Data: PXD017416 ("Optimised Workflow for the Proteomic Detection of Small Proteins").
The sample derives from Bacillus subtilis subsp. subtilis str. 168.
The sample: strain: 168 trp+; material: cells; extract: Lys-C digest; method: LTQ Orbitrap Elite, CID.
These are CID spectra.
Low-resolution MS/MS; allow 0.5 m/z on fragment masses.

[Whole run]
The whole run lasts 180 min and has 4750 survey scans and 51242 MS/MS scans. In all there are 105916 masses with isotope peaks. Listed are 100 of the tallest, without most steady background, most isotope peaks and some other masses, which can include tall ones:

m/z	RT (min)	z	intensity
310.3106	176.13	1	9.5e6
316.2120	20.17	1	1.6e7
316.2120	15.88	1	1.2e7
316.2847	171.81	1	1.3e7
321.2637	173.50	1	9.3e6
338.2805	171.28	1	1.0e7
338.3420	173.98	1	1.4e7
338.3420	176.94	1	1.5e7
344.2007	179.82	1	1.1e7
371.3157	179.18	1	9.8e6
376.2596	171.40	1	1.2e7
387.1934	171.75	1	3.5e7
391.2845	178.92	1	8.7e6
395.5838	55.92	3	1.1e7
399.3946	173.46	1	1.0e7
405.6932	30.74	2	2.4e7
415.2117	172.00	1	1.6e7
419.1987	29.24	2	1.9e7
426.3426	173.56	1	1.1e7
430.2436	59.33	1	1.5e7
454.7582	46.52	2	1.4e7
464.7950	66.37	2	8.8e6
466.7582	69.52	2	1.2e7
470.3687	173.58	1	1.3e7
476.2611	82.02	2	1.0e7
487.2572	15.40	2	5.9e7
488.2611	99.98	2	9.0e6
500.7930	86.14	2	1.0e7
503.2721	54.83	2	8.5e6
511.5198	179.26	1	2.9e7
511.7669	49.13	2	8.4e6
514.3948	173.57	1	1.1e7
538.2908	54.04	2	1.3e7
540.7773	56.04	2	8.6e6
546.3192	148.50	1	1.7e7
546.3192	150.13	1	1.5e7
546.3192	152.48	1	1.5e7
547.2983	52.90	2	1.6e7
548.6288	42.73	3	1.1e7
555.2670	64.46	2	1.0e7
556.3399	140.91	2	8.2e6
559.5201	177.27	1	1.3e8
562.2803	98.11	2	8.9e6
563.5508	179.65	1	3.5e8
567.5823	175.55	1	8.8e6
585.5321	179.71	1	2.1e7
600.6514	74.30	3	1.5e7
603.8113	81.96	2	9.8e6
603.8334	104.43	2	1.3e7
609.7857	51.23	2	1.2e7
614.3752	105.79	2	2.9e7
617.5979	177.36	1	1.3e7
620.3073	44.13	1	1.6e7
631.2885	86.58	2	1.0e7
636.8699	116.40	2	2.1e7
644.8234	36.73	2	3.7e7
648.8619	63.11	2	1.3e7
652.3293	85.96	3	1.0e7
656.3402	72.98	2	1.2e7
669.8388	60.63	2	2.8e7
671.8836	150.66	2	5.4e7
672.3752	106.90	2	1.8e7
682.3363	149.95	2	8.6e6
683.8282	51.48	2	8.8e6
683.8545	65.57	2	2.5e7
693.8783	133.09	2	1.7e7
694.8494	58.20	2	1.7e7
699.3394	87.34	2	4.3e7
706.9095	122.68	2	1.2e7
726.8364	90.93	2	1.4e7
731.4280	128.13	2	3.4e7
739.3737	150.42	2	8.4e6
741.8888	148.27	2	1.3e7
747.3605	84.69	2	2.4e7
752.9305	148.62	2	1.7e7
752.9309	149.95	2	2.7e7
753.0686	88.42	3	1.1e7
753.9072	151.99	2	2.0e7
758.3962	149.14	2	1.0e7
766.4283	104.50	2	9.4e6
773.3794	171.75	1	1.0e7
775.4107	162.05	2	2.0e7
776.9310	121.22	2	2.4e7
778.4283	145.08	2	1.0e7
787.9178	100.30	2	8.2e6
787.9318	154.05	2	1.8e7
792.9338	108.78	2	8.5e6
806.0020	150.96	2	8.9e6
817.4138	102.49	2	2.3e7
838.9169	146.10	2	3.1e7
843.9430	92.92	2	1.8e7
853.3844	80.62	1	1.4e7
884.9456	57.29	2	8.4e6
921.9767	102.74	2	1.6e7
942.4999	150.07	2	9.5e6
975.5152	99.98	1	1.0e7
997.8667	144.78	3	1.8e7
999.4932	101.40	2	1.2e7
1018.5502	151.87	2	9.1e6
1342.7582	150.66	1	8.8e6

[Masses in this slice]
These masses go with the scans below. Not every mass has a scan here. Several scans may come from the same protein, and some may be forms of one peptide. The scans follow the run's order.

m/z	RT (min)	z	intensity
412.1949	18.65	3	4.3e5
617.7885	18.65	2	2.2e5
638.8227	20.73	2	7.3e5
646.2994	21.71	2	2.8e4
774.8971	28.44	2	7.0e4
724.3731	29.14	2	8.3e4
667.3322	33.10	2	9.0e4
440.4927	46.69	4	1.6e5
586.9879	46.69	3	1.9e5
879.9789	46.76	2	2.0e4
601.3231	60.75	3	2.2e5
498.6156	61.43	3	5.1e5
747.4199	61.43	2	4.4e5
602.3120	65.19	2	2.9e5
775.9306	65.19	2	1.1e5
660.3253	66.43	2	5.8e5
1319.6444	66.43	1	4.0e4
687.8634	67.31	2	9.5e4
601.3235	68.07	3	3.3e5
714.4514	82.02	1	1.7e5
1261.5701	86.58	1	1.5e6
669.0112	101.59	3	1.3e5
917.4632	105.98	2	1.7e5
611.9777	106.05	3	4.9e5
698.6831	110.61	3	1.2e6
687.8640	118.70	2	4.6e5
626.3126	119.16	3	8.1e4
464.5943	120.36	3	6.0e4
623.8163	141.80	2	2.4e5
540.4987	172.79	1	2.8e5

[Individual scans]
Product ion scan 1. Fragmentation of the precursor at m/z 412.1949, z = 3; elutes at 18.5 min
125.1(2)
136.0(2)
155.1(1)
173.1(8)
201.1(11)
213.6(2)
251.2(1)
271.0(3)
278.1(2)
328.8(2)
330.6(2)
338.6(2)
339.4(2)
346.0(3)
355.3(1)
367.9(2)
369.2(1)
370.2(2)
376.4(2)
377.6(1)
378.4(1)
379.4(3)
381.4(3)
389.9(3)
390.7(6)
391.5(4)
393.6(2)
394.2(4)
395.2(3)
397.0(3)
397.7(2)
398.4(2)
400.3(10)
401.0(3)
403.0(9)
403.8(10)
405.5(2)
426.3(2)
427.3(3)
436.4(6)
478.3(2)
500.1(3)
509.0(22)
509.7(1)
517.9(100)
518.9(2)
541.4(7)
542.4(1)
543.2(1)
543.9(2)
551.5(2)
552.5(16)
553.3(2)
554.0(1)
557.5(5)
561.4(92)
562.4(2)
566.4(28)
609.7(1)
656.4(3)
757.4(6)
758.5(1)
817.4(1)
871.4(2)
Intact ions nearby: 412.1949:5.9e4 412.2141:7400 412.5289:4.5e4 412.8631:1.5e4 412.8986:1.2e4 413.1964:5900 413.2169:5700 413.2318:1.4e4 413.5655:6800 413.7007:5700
Annotation: 517.9 is y9++, 561.4 is y10++, 509.0 is y9-H2O++ or b9++, 552.5 is y10-H2O++, 201.1 is b2, 173.1 is a2, 541.4 is y5, 436.4 is y8++, 757.4 is y7, 656.4 is y6, 379.4 is y7++, 871.4 is y8, 478.3 is b4, 758.5 is y7 iso1, 542.4 is y5 iso1
Hits:
1) LSYNTDDAHAK: 99%

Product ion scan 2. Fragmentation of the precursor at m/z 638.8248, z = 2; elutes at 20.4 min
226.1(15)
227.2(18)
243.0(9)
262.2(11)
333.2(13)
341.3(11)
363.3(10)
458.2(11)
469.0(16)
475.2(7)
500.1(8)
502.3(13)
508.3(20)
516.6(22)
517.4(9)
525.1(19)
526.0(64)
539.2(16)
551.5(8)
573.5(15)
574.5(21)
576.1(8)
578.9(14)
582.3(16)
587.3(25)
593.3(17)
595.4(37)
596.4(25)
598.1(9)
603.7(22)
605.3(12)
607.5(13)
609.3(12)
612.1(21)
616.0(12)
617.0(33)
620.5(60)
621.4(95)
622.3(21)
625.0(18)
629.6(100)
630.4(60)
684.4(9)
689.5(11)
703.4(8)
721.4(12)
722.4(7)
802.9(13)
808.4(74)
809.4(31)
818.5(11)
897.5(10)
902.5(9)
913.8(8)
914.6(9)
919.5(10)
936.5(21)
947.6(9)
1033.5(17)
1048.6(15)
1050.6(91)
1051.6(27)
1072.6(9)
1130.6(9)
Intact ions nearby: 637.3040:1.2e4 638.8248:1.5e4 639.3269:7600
Annotation: 629.6 is p-H2O++, 1050.6 is y9, 808.4 is y7, 526.0 is y9++, 809.4 is y7 iso1, 1051.6 is y9 iso1, 936.5 is y8, 227.2 is b2, 593.3 is y5, 1033.5 is y9-NH3, 539.2 is b5-NH3, 721.4 is y6, 341.3 is b3, 262.2 is y2, 897.5 is b8-NH3, 363.3 is y3, 914.6 is b8, 1130.6 is b10, 684.4 is b6, 703.4 is y6-H2O, 475.2 is y4-NH3
Hits:
1) LLNQSQTETDK: 99%

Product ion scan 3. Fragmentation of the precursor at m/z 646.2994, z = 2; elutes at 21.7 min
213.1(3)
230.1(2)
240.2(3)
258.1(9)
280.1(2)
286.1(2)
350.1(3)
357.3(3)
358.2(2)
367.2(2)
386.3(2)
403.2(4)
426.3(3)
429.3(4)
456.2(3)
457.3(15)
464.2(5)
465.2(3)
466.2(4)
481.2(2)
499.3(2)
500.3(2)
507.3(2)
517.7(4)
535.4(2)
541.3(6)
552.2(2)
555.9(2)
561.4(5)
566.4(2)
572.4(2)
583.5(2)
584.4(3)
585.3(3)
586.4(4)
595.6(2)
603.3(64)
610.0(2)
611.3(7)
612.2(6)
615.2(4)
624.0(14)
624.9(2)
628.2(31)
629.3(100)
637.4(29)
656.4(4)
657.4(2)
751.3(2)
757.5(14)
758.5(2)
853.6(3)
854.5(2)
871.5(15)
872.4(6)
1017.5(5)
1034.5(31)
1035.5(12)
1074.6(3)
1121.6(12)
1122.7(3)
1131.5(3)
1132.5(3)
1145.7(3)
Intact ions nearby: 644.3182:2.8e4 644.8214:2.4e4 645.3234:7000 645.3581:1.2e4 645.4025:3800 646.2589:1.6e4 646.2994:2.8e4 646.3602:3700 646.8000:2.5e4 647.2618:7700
Relative to scan 1, this peptide measures about 57.02 Da heavier. The peaks in common include scan 1's y5, y6, y7, y8 and y10++. Moved by the same mass: scan 1's b2 to 258.1, b4 to 535.4.
Annotation: 1034.5 is y9, 637.4 is p-H2O++, 871.5 is y8, 757.5 is y7, 1035.5 is y9 iso1, 1121.6 is y10, 258.1 is b2, 541.3 is y5, 872.4 is y8 iso1, 561.4 is y10++, 1017.5 is y9-NH3, 403.2 is b3-H2O, 656.4 is y6, 426.3 is y4, 1122.7 is y10 iso1, 240.2 is b2-H2O, 1074.6 is b9, 535.4 is b4, 758.5 is y7 iso1, 657.4 is y6 iso1
Hits:
1) (+57.02)-LSYNTDDAHAK: 80%

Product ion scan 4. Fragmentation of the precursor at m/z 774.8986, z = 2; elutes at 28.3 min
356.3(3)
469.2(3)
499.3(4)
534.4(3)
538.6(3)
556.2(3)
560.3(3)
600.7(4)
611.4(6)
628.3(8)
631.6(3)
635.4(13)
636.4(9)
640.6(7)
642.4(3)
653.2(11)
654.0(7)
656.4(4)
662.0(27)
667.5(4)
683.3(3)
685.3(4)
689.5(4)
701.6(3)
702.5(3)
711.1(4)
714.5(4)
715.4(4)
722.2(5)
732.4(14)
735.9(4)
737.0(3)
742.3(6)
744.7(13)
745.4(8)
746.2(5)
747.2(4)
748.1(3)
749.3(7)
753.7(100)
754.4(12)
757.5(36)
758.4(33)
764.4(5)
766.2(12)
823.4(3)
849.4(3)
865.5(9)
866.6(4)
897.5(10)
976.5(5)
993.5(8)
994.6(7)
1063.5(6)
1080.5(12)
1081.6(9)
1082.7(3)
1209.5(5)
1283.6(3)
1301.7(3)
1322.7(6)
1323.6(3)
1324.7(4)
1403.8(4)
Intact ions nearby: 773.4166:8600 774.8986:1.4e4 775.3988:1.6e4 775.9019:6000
Against scan 2, this peptide measures about 272.15 Da heavier. Shifted by that mass: scan 2's y2 to 534.4 (y4 here), y3 to 635.4 (y5 here), y5 to 865.5 (y7 here), y6 to 993.5 (y8 here), y7 to 1080.5 (y9 here).
Annotation: 662.0 is y11++, 635.4 is y5, 766.2 is p-H2O++, 1080.5 is y9, 897.5 is b8-NH3, 1081.6 is y9 iso1, 865.5 is y7, 993.5 is y8, 1063.5 is y9-NH3, 1322.7 is y11, 976.5 is y8-NH3, 764.4 is y6, 866.6 is y7 iso1, 656.4 is a6, 667.5 is b6-NH3, 1301.7 is b11, 469.2 is b4, 556.2 is b5, 534.4 is y4, 1283.6 is b11-H2O, 1323.6 is y11 iso1
Hits:
1) LLNQSQTETDK(+43.01)TK: 85%

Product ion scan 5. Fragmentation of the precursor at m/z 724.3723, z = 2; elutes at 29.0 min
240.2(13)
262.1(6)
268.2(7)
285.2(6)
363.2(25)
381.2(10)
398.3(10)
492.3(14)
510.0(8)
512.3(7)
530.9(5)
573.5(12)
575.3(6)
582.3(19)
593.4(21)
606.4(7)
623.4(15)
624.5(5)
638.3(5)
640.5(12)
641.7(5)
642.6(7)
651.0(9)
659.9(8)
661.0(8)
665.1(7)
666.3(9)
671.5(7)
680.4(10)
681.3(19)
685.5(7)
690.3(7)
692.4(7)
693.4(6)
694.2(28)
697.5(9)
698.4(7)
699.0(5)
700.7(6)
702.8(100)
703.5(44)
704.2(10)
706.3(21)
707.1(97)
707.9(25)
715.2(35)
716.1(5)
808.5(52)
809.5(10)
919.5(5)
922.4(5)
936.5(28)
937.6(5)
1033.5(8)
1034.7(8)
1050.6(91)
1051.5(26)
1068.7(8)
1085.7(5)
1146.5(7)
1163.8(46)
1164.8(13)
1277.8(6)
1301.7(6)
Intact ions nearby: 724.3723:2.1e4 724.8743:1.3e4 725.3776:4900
Against scan 2, this peptide measures about 171.10 Da heavier. Shared peaks include scan 2's y2, y3, y5, y7, y8 and y9. Shifted by that mass: scan 2's b2 to 398.3 (b3 here), b3 to 512.3 (b4 here), b8 to 1085.7 (b9 here), b10 to 1301.7 (b11 here).
Annotation: 1050.6 is y9, 808.5 is y7, 1163.8 is y10, 715.2 is p-H2O++, 936.5 is y8, 1051.5 is y9 iso1, 363.2 is y3, 593.4 is y5, 582.3 is y10++, 623.4 is b5-NH3, 492.3 is y4, 1164.8 is y10 iso1, 573.5 is y10-H2O++, 640.5 is b5, 381.2 is b3-NH3, 809.5 is y7 iso1, 398.3 is b3, 1068.7 is b9-NH3, 1033.5 is y9-NH3, 268.2 is b2-NH3, 512.3 is b4, 285.2 is b2, 262.1 is y2, 575.3 is y5-H2O, 1301.7 is b11, 624.5 is b5-NH3 iso1, 1085.7 is b9, 919.5 is y8-NH3, 937.6 is y8 iso1
Hits:
1) (+43.01)-KLLNQSQTETDK: 70%
2) K(+43.01)LLNQSQTETDK: 15%
The doubt is over which residue is modified.

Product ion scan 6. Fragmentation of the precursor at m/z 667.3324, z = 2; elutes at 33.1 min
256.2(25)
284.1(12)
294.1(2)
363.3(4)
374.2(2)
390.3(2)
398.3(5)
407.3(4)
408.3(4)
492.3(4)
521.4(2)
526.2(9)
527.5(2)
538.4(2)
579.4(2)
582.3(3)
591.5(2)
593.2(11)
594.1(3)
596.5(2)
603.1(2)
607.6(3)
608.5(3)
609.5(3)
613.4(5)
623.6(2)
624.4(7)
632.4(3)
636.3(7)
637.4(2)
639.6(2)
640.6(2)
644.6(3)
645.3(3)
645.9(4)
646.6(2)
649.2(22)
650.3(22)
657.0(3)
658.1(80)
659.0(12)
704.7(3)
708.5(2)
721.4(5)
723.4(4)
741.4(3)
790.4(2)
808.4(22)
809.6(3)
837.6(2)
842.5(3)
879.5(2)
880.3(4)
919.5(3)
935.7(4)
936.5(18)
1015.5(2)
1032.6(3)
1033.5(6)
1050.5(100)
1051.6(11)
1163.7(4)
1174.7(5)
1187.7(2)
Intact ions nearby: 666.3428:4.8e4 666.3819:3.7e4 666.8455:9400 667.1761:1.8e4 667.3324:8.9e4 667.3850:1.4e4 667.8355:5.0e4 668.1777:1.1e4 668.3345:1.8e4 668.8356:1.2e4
Relative to scan 2, the neutral mass is about 57.02 Da heavier. The peaks in common include scan 2's y3, y5, y6, y7, y8 and y9. Shifted by that mass: scan 2's b2 to 284.1, b3 to 398.3, b6 to 741.4, b10 to 1187.7.
Annotation: 1050.5 is y9, 658.1 is p-H2O++, 256.2 is a2, 808.4 is y7, 936.5 is y8, 284.1 is b2, 593.2 is y5, 1051.6 is y9 iso1, 526.2 is b4, 1033.5 is y9-NH3, 721.4 is y6, 613.4 is b5, 398.3 is b3, 723.4 is b6-H2O, 1163.7 is y10, 492.3 is y4, 363.3 is y3, 1032.6 is y9-H2O, 741.4 is b6, 919.5 is y8-NH3, 842.5 is b7, 594.1 is y5 iso1, 809.6 is y7 iso1, 1187.7 is b10, 790.4 is y7-H2O, 596.5 is b5-NH3
Hits:
1) (+57.02)-LLNQSQTETDK: 85%

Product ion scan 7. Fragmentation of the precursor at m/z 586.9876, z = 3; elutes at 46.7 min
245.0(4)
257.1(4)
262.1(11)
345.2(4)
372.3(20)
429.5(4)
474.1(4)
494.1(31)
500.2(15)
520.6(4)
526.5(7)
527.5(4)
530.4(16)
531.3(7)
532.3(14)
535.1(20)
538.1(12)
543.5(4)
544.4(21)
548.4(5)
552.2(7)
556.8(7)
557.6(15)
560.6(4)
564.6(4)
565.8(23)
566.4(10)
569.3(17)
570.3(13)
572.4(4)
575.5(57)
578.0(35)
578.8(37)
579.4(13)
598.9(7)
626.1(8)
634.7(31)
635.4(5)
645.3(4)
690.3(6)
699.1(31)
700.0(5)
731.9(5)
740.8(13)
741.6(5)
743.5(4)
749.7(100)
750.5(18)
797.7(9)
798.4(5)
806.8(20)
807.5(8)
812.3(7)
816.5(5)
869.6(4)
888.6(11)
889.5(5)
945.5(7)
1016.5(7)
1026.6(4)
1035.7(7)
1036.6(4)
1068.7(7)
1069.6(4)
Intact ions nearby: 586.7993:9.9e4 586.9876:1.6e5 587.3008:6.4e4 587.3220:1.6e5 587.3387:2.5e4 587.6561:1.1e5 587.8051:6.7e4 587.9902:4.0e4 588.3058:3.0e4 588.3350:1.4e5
Annotation: 749.7 is y13++, 634.7 is y11++, 699.1 is y12++, 565.8 is b10++, 806.8 is y14++ or b14++, 372.3 is y6++, 535.1 is y9++, 530.4 is y4, 538.1 is y14+++, 262.1 is b2, 1016.5 is b9, 1068.7 is y9, 531.3 is y4 iso1, 598.9 is y10++, 1069.6 is y9 iso1, 474.1 is b4-H2O, 743.5 is y6, 345.2 is b3-H2O
Hits:
1) FNTEAKPLDNVNIRK: 99%

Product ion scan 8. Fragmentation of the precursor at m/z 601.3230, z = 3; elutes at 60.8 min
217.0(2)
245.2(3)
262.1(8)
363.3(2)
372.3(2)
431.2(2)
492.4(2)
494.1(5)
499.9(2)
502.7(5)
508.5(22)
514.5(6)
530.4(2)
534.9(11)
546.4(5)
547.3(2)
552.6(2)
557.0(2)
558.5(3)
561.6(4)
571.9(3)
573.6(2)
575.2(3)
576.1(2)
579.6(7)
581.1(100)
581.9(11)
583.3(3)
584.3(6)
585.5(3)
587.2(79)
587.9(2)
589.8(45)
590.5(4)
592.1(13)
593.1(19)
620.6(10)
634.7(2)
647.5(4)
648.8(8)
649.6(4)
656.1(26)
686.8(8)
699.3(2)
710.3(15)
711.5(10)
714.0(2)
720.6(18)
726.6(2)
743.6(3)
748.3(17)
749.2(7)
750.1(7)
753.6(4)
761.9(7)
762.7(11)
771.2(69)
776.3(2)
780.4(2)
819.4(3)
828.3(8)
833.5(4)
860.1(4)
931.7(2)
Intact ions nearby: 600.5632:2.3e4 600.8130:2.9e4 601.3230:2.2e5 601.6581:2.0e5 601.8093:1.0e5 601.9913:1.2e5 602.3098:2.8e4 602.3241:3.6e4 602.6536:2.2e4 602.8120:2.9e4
Relative to scan 7, the neutral mass is about 43.01 Da heavier. The peaks in common include that scan's b2 and y9++. Shifted by that mass, divided by the ion's charge: that scan's b10++ to 587.2, y10++ to 620.6, y11++ to 656.1, y12++ to 720.6, y13++ to 771.2.
Annotation: 587.2 is b10++, 771.2 is y13++, 656.1 is y11++, 508.5 is y13-H2O+++, 720.6 is y12++, 534.9 is y9++, 620.6 is y10++, 262.1 is b2, 492.4 is b4
Hits:
1) FNTEAK(+43.01)PLDNVNIRK: 85%

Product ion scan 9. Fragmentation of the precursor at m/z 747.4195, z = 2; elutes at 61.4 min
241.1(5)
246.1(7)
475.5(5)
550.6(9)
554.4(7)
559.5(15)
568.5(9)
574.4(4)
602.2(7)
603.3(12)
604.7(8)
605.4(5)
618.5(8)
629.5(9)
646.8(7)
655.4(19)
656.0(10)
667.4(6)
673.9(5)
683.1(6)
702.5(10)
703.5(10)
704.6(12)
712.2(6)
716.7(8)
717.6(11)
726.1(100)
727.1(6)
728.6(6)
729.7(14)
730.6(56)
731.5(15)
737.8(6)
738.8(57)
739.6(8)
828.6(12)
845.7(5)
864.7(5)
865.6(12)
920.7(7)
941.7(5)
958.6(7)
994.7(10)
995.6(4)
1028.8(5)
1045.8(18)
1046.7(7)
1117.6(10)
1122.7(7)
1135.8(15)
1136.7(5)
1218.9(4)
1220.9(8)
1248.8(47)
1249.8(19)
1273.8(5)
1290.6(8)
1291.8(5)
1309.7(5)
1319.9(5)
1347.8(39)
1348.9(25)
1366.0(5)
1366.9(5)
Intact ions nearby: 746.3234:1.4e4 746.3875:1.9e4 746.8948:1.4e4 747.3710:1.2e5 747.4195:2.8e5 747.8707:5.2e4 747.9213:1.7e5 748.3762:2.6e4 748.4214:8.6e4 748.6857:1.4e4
Annotation: 738.8 is p-H2O++, 730.6 is y6, 1248.8 is b11, 1347.8 is b12, 1348.9 is b12 iso1, 1249.8 is b11 iso1, 655.4 is y11++, 1045.8 is y9, 1135.8 is b10, 731.5 is y6 iso1, 828.6 is y7-NH3, 1117.6 is b10-H2O, 568.5 is b10++, 920.7 is b8, 1046.7 is y9 iso1, 958.6 is y8, 712.2 is y12++, 1136.7 is b10 iso1, 1309.7 is y11, 845.7 is y7, 941.7 is y8-NH3, 1028.8 is y9-NH3, 1319.9 is a12, 574.4 is y5
Hits:
1) ALTYSLDRQSIVK: 99%

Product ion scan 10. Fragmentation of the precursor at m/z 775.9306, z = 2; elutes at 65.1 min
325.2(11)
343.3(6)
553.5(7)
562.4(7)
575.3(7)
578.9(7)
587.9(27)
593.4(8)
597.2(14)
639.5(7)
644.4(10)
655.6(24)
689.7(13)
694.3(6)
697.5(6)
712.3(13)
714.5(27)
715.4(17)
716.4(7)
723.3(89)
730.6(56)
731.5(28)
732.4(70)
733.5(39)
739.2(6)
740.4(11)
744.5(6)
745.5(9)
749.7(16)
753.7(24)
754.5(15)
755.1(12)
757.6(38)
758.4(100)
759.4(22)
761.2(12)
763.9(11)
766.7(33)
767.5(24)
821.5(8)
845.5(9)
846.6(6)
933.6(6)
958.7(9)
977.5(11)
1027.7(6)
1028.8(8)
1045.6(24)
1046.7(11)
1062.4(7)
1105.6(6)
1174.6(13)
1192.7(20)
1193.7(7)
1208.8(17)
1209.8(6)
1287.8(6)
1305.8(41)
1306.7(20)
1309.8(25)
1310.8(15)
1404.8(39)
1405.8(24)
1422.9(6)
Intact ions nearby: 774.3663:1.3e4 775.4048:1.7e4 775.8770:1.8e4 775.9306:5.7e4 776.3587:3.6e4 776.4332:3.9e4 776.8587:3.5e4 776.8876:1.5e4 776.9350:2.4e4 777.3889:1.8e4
Relative to scan 9, the neutral mass is about 57.02 Da heavier. Shared peaks include that scan's y6, y7, y8, y9, y11, y11++ and y12++. Moved by the same mass: that scan's b8 to 977.5, b10 to 1192.7, b11 to 1305.8, b12 to 1404.8.
Annotation: 730.6 is y6, 1305.8 is b11, 1404.8 is b12, 766.7 is p-H2O++, 731.5 is y6 iso1, 1309.8 is y11, 655.6 is y11++, 1045.6 is y9, 1192.7 is b10, 1306.7 is b11 iso1, 1208.8 is y10, 1310.8 is y11 iso1, 1174.6 is b10-H2O, 712.3 is y12++, 1046.7 is y9 iso1, 977.5 is b8, 325.2 is b3-H2O, 958.7 is y8, 845.5 is y7, 821.5 is b7, 593.4 is b5, 1028.8 is y9-NH3, 1193.7 is b10 iso1, 553.5 is b9++, 575.3 is b5-H2O, 1105.6 is b9, 343.3 is b3, 1027.7 is y9-H2O, 846.6 is y7 iso1, 1422.9 is y12, 1209.8 is y10 iso1, 1287.8 is b11-H2O
Hits:
1) (+57.02)-ALTYSLDRQSIVK: 65%

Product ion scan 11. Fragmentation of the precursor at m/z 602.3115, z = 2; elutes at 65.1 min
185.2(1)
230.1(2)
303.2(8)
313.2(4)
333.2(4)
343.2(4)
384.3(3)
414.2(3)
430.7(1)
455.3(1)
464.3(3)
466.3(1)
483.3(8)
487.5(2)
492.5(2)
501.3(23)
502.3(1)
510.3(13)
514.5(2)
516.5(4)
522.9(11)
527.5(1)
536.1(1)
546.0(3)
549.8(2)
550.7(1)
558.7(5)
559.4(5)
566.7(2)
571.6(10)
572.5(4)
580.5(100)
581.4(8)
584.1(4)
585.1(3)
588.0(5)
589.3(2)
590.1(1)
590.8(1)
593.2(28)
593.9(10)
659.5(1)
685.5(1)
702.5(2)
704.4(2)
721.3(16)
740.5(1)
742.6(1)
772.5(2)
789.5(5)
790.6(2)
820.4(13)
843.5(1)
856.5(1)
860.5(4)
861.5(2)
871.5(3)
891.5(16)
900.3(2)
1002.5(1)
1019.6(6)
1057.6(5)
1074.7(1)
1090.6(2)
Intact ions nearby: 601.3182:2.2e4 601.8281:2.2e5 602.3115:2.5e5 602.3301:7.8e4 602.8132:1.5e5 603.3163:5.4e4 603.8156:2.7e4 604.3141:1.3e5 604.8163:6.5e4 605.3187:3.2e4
Annotation: 501.3 is y8-H2O++, 891.5 is y7, 721.3 is y5, 510.3 is y8++, 820.4 is y6, 483.3 is b5, 1019.6 is y8, 1057.6 is b9, 333.2 is y2, 313.2 is b3, 384.3 is b4, 546.0 is y9++, 871.5 is b8, 464.3 is y3
Hits:
1) IAQAVQEMWK: 55%
2) LAQAVQEMWK: 45%
Mass alone cannot separate the I and L versions.

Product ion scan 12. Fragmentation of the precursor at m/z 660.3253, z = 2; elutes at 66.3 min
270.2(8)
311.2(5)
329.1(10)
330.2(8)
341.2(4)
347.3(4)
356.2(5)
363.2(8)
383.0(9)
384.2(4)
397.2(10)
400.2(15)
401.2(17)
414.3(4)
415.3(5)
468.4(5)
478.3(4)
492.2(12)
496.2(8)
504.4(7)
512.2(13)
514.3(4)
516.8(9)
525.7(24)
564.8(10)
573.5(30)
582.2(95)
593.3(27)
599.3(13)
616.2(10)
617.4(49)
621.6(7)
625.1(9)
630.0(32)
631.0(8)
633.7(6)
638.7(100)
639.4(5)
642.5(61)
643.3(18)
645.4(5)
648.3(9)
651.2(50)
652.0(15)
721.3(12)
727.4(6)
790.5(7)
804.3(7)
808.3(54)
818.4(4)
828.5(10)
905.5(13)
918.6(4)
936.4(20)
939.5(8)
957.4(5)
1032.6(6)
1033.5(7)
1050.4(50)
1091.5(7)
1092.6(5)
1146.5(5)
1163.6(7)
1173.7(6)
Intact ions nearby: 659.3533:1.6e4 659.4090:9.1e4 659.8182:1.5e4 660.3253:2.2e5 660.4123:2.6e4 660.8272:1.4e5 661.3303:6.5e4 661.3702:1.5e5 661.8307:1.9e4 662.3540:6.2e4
Compared with scan 6, this peptide measures about 14.01 Da lighter. Recurring here: that scan's y3, y4, y5, y6, y7, y8, y9 and y10. Shifted by that mass: scan 6's b2 to 270.2, b3 to 384.2, b4 to 512.2, b5 to 599.3, b6 to 727.4.
Annotation: 582.2 is y10++ or b5-NH3, 808.3 is y7, 651.2 is p-H2O++, 1050.4 is y9, 593.3 is y5, 525.7 is y9++, 936.4 is y8, 512.2 is b4, 599.3 is b5, 721.3 is y6, 492.2 is y4, 828.5 is b7, 516.8 is y9-H2O++, 939.5 is b8-H2O, 270.2 is b2, 363.2 is y3, 1163.6 is y10, 1033.5 is y9-NH3, 790.5 is y7-H2O, 1032.6 is y9-H2O, 727.4 is b6, 1146.5 is y10-NH3, 957.4 is b8, 356.2 is a3, 384.2 is b3
Hits:
1) (+43.01)-LLNQSQTETDK: 85%

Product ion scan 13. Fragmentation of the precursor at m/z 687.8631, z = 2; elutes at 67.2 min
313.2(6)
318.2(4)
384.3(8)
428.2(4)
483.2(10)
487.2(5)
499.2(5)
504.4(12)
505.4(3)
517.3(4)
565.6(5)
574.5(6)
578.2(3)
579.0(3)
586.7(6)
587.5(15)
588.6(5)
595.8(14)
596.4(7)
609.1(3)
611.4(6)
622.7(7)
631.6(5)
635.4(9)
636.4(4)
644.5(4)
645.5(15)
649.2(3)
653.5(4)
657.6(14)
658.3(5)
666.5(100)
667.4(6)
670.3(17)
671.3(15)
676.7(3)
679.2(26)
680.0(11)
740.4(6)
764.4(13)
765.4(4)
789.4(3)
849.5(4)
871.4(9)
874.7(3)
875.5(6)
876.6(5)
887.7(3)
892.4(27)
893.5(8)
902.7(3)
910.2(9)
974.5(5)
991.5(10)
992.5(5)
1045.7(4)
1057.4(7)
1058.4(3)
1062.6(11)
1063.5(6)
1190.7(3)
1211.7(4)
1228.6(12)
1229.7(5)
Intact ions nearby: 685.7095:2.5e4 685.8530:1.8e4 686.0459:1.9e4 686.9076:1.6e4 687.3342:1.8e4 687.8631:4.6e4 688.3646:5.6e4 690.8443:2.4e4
Annotation: 892.4 is y6, 679.2 is p-H2O++, 595.8 is y9++, 764.4 is y5, 1228.6 is b10, 504.4 is y3, 1062.6 is y8, 483.2 is b5, 991.5 is y7, 635.4 is y4, 871.4 is b8, 893.5 is y6 iso1, 384.3 is b4, 1063.5 is y8 iso1, 313.2 is b3, 875.5 is y6-NH3, 611.4 is b6, 740.4 is b7, 974.5 is y7-NH3, 1229.7 is b10 iso1, 992.5 is y7 iso1, 1211.7 is b10-NH3, 636.4 is y4 iso1, 318.2 is y2, 765.4 is y5 iso1, 505.4 is y3 iso1, 1190.7 is y9
Hits:
1) IAQAVQEMWK(+43.01)K: 45%
2) LAQAVQEMWK(+43.01)K: 45%
Mass alone cannot separate the I and L versions.

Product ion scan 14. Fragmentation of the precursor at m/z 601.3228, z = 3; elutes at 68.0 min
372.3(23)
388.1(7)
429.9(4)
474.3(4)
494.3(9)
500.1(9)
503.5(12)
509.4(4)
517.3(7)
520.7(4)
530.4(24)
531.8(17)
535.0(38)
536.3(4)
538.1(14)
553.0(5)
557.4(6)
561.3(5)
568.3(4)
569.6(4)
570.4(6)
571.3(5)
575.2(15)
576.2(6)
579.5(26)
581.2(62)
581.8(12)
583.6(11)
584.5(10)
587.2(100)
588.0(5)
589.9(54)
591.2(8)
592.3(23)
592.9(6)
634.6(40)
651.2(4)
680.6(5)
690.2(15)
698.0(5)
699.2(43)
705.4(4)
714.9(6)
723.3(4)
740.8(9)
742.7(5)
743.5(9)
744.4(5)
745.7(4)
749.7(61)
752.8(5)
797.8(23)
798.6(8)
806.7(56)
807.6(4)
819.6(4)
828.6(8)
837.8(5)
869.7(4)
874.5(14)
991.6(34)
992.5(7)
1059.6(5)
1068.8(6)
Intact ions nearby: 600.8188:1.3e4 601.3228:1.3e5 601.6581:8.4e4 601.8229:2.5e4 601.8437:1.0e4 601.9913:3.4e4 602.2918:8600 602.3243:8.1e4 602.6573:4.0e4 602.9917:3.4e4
Compared with scan 7, the neutral mass is about 43.01 Da heavier. The peaks in common include that scan's y6, y6++, y9++, y11++, y12++, y13++ and y14+++. Shifted by that mass, divided by the ion's charge: scan 7's b9 to 1059.6, b10++ to 587.2.
Annotation: 587.2 is b10++, 749.7 is y13++, 806.7 is y14++, 699.2 is y12++, 634.6 is y11++, 535.0 is y9++, 530.4 is y4 or b9++, 372.3 is y6++, 538.1 is y14+++, 500.1 is y13+++, 743.5 is y6, 828.6 is b14++, 388.1 is b3-H2O, 744.4 is y6 iso1, 1059.6 is b9, 429.9 is y7++
Hits:
1) (+43.01)-FNTEAKPLDNVNIRK: 85%

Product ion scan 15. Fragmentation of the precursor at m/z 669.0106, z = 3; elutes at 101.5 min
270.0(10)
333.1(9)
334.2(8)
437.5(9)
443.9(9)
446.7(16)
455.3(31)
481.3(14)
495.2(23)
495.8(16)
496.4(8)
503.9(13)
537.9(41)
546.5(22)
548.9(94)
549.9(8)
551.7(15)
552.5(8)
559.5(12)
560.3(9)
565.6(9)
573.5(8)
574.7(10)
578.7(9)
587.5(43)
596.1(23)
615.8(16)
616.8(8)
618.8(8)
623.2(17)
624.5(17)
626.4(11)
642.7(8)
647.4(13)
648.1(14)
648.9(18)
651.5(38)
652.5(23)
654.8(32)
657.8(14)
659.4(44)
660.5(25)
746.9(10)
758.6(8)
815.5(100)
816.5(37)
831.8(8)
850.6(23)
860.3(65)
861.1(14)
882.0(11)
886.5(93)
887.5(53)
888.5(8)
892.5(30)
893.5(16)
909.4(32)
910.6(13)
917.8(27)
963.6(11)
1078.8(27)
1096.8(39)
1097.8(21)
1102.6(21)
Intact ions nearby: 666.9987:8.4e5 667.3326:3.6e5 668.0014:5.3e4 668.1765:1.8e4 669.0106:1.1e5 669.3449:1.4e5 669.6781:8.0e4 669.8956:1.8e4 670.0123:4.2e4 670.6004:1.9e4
Annotation: 815.5 is y6, 548.9 is y9++, 886.5 is y7, 860.3 is y15++, 887.5 is y7 iso1, 659.4 is y4, 1096.8 is y9, 816.5 is y6 iso1, 909.4 is b8, 455.3 is b8++, 917.8 is y16++, 660.5 is y4 iso1, 596.1 is b11++, 1097.8 is y9 iso1, 910.6 is b8 iso1, 503.9 is b9++, 758.6 is y5, 831.8 is y14++
Hits:
1) (+43.01)-KDGSLHVEPIAGVYWYK: 55%
2) K(+43.01)DGSLHVEPIAGVYWYK: 35%
The doubt is over which residue is modified.

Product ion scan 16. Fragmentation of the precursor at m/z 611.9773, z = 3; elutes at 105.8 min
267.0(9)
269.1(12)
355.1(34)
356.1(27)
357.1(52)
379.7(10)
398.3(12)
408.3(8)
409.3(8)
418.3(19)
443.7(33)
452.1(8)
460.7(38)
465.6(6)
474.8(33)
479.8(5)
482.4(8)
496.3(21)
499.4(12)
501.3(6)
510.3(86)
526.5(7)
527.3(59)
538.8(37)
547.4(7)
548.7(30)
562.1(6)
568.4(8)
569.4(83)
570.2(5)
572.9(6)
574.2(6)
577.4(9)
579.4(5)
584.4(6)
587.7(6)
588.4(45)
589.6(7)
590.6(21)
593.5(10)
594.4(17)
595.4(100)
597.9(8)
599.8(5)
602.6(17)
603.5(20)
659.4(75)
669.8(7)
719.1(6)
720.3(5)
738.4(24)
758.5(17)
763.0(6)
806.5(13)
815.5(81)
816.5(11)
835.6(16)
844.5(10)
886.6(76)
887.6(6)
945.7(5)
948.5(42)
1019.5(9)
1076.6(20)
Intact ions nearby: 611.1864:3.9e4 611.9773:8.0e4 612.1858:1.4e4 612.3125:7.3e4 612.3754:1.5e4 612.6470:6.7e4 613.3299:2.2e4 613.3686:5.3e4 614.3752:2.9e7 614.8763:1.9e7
Annotation: 510.3 is b5 or b10++, 815.5 is y6, 886.6 is y7, 659.4 is y4, 588.4 is b12++, 948.5 is b9, 538.8 is b11++, 474.8 is b9++, 443.7 is y7++, 548.7 is y9++ or y14-H2O+++, 738.4 is b7, 496.3 is y3, 1076.6 is b11, 418.3 is b8++, 758.5 is y5, 835.6 is b15-H2O++ or b8, 816.5 is y6 iso1, 379.7 is y5++, 844.5 is b15++, 1019.5 is b10, 408.3 is y6++, 669.8 is b13++, 887.6 is y7 iso1, 763.0 is b14++, 501.3 is b10-H2O++, 579.4 is b12-H2O++
Hits:
1) DGSLHVEPIAGVYWYK: 99%

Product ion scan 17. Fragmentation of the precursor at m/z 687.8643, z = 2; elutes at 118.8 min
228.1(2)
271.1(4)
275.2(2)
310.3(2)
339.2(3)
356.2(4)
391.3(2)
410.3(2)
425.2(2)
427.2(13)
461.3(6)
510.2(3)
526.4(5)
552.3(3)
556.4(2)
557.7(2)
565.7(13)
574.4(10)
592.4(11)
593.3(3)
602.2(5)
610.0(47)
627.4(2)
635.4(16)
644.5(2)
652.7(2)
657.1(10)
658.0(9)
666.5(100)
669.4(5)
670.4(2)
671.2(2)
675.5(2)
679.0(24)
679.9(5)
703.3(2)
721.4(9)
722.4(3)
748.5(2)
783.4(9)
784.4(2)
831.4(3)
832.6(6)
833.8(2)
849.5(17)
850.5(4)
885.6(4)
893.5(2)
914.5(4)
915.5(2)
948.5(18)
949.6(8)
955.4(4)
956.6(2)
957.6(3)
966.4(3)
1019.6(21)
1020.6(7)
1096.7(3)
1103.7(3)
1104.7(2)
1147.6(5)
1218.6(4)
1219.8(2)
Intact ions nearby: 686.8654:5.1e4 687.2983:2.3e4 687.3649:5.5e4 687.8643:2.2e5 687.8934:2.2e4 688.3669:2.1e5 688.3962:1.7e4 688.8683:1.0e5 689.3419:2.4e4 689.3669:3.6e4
Annotation: 610.0 is y10++, 679.0 is p-H2O++, 1019.6 is y8, 948.5 is y7, 849.5 is y6, 427.2 is b4, 592.4 is y4, 574.4 is y4-H2O or y9++, 783.4 is b7, 721.4 is y5, 949.6 is y7 iso1, 1020.6 is y8 iso1, 461.3 is y3, 526.4 is b5, 1147.6 is y9, 1218.6 is y10, 356.2 is b3, 914.5 is b8, 850.5 is y6 iso1, 593.3 is y4 iso1, 831.4 is y6-H2O, 722.4 is y5 iso1, 339.2 is b3-NH3, 703.3 is y5-H2O, 784.4 is b7 iso1, 425.2 is y6++, 275.2 is y2, 410.3 is b4-NH3, 228.1 is b2, 915.5 is b8 iso1, 1219.8 is y10 iso1
Hits:
1) (+43.01)-IAQAVQEMWKK: 45%
2) (+43.01)-LAQAVQEMWKK: 45%
Mass alone cannot separate the I and L versions.

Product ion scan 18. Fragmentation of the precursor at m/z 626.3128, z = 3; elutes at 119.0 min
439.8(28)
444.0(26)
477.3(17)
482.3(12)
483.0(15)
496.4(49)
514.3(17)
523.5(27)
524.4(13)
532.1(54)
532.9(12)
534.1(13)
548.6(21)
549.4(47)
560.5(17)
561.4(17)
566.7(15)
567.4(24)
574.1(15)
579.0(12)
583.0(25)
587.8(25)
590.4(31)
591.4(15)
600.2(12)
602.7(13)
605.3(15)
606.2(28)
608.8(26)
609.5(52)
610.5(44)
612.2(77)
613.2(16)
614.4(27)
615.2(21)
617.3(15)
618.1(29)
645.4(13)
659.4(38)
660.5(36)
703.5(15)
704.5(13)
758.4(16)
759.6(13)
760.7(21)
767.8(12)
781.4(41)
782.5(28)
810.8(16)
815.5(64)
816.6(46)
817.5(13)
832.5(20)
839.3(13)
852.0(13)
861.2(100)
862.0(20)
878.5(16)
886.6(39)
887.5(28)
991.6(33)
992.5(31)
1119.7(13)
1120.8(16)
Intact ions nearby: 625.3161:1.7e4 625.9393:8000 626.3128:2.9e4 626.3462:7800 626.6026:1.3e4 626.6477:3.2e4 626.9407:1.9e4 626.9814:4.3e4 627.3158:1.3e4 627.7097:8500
Compared with scan 16, this peptide measures about 43.01 Da heavier. Shared peaks include scan 16's y3, y4, y5, y6 and y7. Shifted by that mass, divided by the ion's charge: scan 16's b7 to 781.4, b8++ to 439.8, b9 to 991.6, b11 to 1119.7, b11++ to 560.5.
Annotation: 815.5 is y6, 532.1 is b10++, 496.4 is y3, 781.4 is b7, 886.6 is y7, 659.4 is y4, 991.6 is b9, 439.8 is b8++, 887.5 is y7 iso1, 560.5 is b11++, 758.4 is y5, 878.5 is b8, 1119.7 is b11
Hits:
1) (+43.01)-DGSLHVEPIAGVYWYK: 60%

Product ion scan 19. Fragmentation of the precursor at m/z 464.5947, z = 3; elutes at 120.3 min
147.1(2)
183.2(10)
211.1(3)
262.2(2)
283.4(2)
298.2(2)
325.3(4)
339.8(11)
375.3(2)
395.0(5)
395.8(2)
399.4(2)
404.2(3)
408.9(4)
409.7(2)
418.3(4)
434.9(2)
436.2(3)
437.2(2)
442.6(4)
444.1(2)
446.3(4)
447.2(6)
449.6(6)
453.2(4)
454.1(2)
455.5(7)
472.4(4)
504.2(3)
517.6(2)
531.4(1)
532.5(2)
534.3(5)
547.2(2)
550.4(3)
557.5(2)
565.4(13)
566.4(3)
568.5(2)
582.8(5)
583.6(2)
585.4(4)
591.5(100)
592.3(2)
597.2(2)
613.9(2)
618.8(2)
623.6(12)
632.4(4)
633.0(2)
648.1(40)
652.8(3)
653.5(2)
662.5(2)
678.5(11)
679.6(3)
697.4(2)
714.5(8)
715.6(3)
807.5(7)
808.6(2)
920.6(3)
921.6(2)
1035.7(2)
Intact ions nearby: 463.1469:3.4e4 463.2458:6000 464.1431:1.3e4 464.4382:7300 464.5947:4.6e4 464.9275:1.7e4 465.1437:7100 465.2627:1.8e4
Annotation: 591.5 is y9++, 648.1 is y10++, 565.4 is y4, 623.6 is b10++, 678.5 is y5, 339.8 is y5++, 183.2 is a2, 714.5 is b6, 807.5 is y6, 534.3 is y8++, 418.3 is y3, 472.4 is b4, 325.3 is b3, 585.4 is b5, 920.6 is y7, 566.4 is y4 iso1, 715.6 is b6 iso1, 679.6 is y5 iso1, 404.2 is y6++, 808.6 is y6 iso1, 697.4 is b6-NH3, 921.6 is y7 iso1
Hits:
1) PINFLELFRDK: 99%

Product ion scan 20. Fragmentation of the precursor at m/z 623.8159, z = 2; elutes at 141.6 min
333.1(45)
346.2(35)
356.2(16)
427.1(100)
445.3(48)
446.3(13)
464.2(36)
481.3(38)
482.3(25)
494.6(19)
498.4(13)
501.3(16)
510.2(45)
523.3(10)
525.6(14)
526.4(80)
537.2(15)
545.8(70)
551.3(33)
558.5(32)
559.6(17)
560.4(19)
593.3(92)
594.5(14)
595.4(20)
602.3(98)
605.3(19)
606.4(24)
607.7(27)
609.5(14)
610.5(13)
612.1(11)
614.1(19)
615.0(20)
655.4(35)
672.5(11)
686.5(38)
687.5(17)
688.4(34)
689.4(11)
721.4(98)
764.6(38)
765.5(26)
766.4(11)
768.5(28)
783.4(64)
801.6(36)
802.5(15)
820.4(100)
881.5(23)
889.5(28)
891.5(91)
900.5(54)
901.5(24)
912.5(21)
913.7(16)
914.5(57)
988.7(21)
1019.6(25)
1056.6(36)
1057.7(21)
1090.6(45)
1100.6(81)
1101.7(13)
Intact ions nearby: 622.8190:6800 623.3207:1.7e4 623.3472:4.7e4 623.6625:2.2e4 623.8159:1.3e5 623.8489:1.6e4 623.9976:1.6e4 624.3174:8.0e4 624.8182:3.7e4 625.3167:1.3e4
Annotation: 427.1 is b4, 820.4 is y6, 721.4 is y5, 593.3 is y4, 891.5 is y7, 1100.6 is b9, 526.4 is b5, 545.8 is y9++, 783.4 is b7, 914.5 is b8, 510.2 is y8++, 333.1 is y2, 1090.6 is y9, 464.2 is y3, 1019.6 is y8, 615.0 is p-H2O++, 356.2 is b3, 594.5 is y4 iso1, 498.4 is a5, 1101.7 is b9 iso1
Hits:
1) (+43.01)-IAQAVQEMWK: 45%
2) (+43.01)-LAQAVQEMWK: 45%
Mass alone cannot separate the I and L versions.

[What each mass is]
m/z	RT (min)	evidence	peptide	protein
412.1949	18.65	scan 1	LSYNTDDAHAK	oppA
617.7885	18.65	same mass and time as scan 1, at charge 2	LSYNTDDAHAK	oppA
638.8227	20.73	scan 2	LLNQSQTETDK	oppA
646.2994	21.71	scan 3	(+57.02)-LSYNTDDAHAK (uncertain)	oppA, if the peptide is right
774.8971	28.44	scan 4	LLNQSQTETDK(+43.01)TK	oppA
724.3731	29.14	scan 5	(+43.01)-KLLNQSQTETDK (site uncertain)	oppA
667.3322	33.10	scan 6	(+57.02)-LLNQSQTETDK	oppA
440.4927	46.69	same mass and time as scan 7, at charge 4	FNTEAKPLDNVNIRK	oppA
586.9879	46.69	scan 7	FNTEAKPLDNVNIRK	oppA
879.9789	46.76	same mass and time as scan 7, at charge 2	FNTEAKPLDNVNIRK	oppA
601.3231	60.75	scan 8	FNTEAK(+43.01)PLDNVNIRK	oppA
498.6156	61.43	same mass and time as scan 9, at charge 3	ALTYSLDRQSIVK	oppA
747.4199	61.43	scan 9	ALTYSLDRQSIVK	oppA
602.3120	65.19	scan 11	IAQAVQEMWK (I or L uncertain)	oppA
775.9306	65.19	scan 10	(+57.02)-ALTYSLDRQSIVK (uncertain)	oppA, if the peptide is right
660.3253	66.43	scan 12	(+43.01)-LLNQSQTETDK	oppA
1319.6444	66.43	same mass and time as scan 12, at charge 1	(+43.01)-LLNQSQTETDK	oppA
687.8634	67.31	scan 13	IAQAVQEMWK(+43.01)K (I or L uncertain)	oppA
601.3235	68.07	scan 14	(+43.01)-FNTEAKPLDNVNIRK	oppA
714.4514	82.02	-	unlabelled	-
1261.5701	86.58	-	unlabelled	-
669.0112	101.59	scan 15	(+43.01)-KDGSLHVEPIAGVYWYK (site uncertain)	oppA
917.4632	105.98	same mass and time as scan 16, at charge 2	DGSLHVEPIAGVYWYK	oppA
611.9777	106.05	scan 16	DGSLHVEPIAGVYWYK	oppA
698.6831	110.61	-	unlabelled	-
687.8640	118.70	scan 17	(+43.01)-IAQAVQEMWKK (I or L uncertain)	oppA
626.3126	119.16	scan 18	(+43.01)-DGSLHVEPIAGVYWYK (uncertain)	oppA, if the peptide is right
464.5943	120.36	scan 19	PINFLELFRDK	oppA
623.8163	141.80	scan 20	(+43.01)-IAQAVQEMWK (I or L uncertain)	oppA
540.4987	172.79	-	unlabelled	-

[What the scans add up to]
- Scans 1, 2, 4, 5, 6, 7, 8, 9, 11, 12, 13, 14, 15, 16, 17, 19 and 20: 11 peptides of Oligopeptide-binding protein OppA (oppA, P24141). These scans cover residues 288-332, 393-414, 453-463 and 479-492 of its 545 residues. Scans 3, 10 and 18 may belong here too.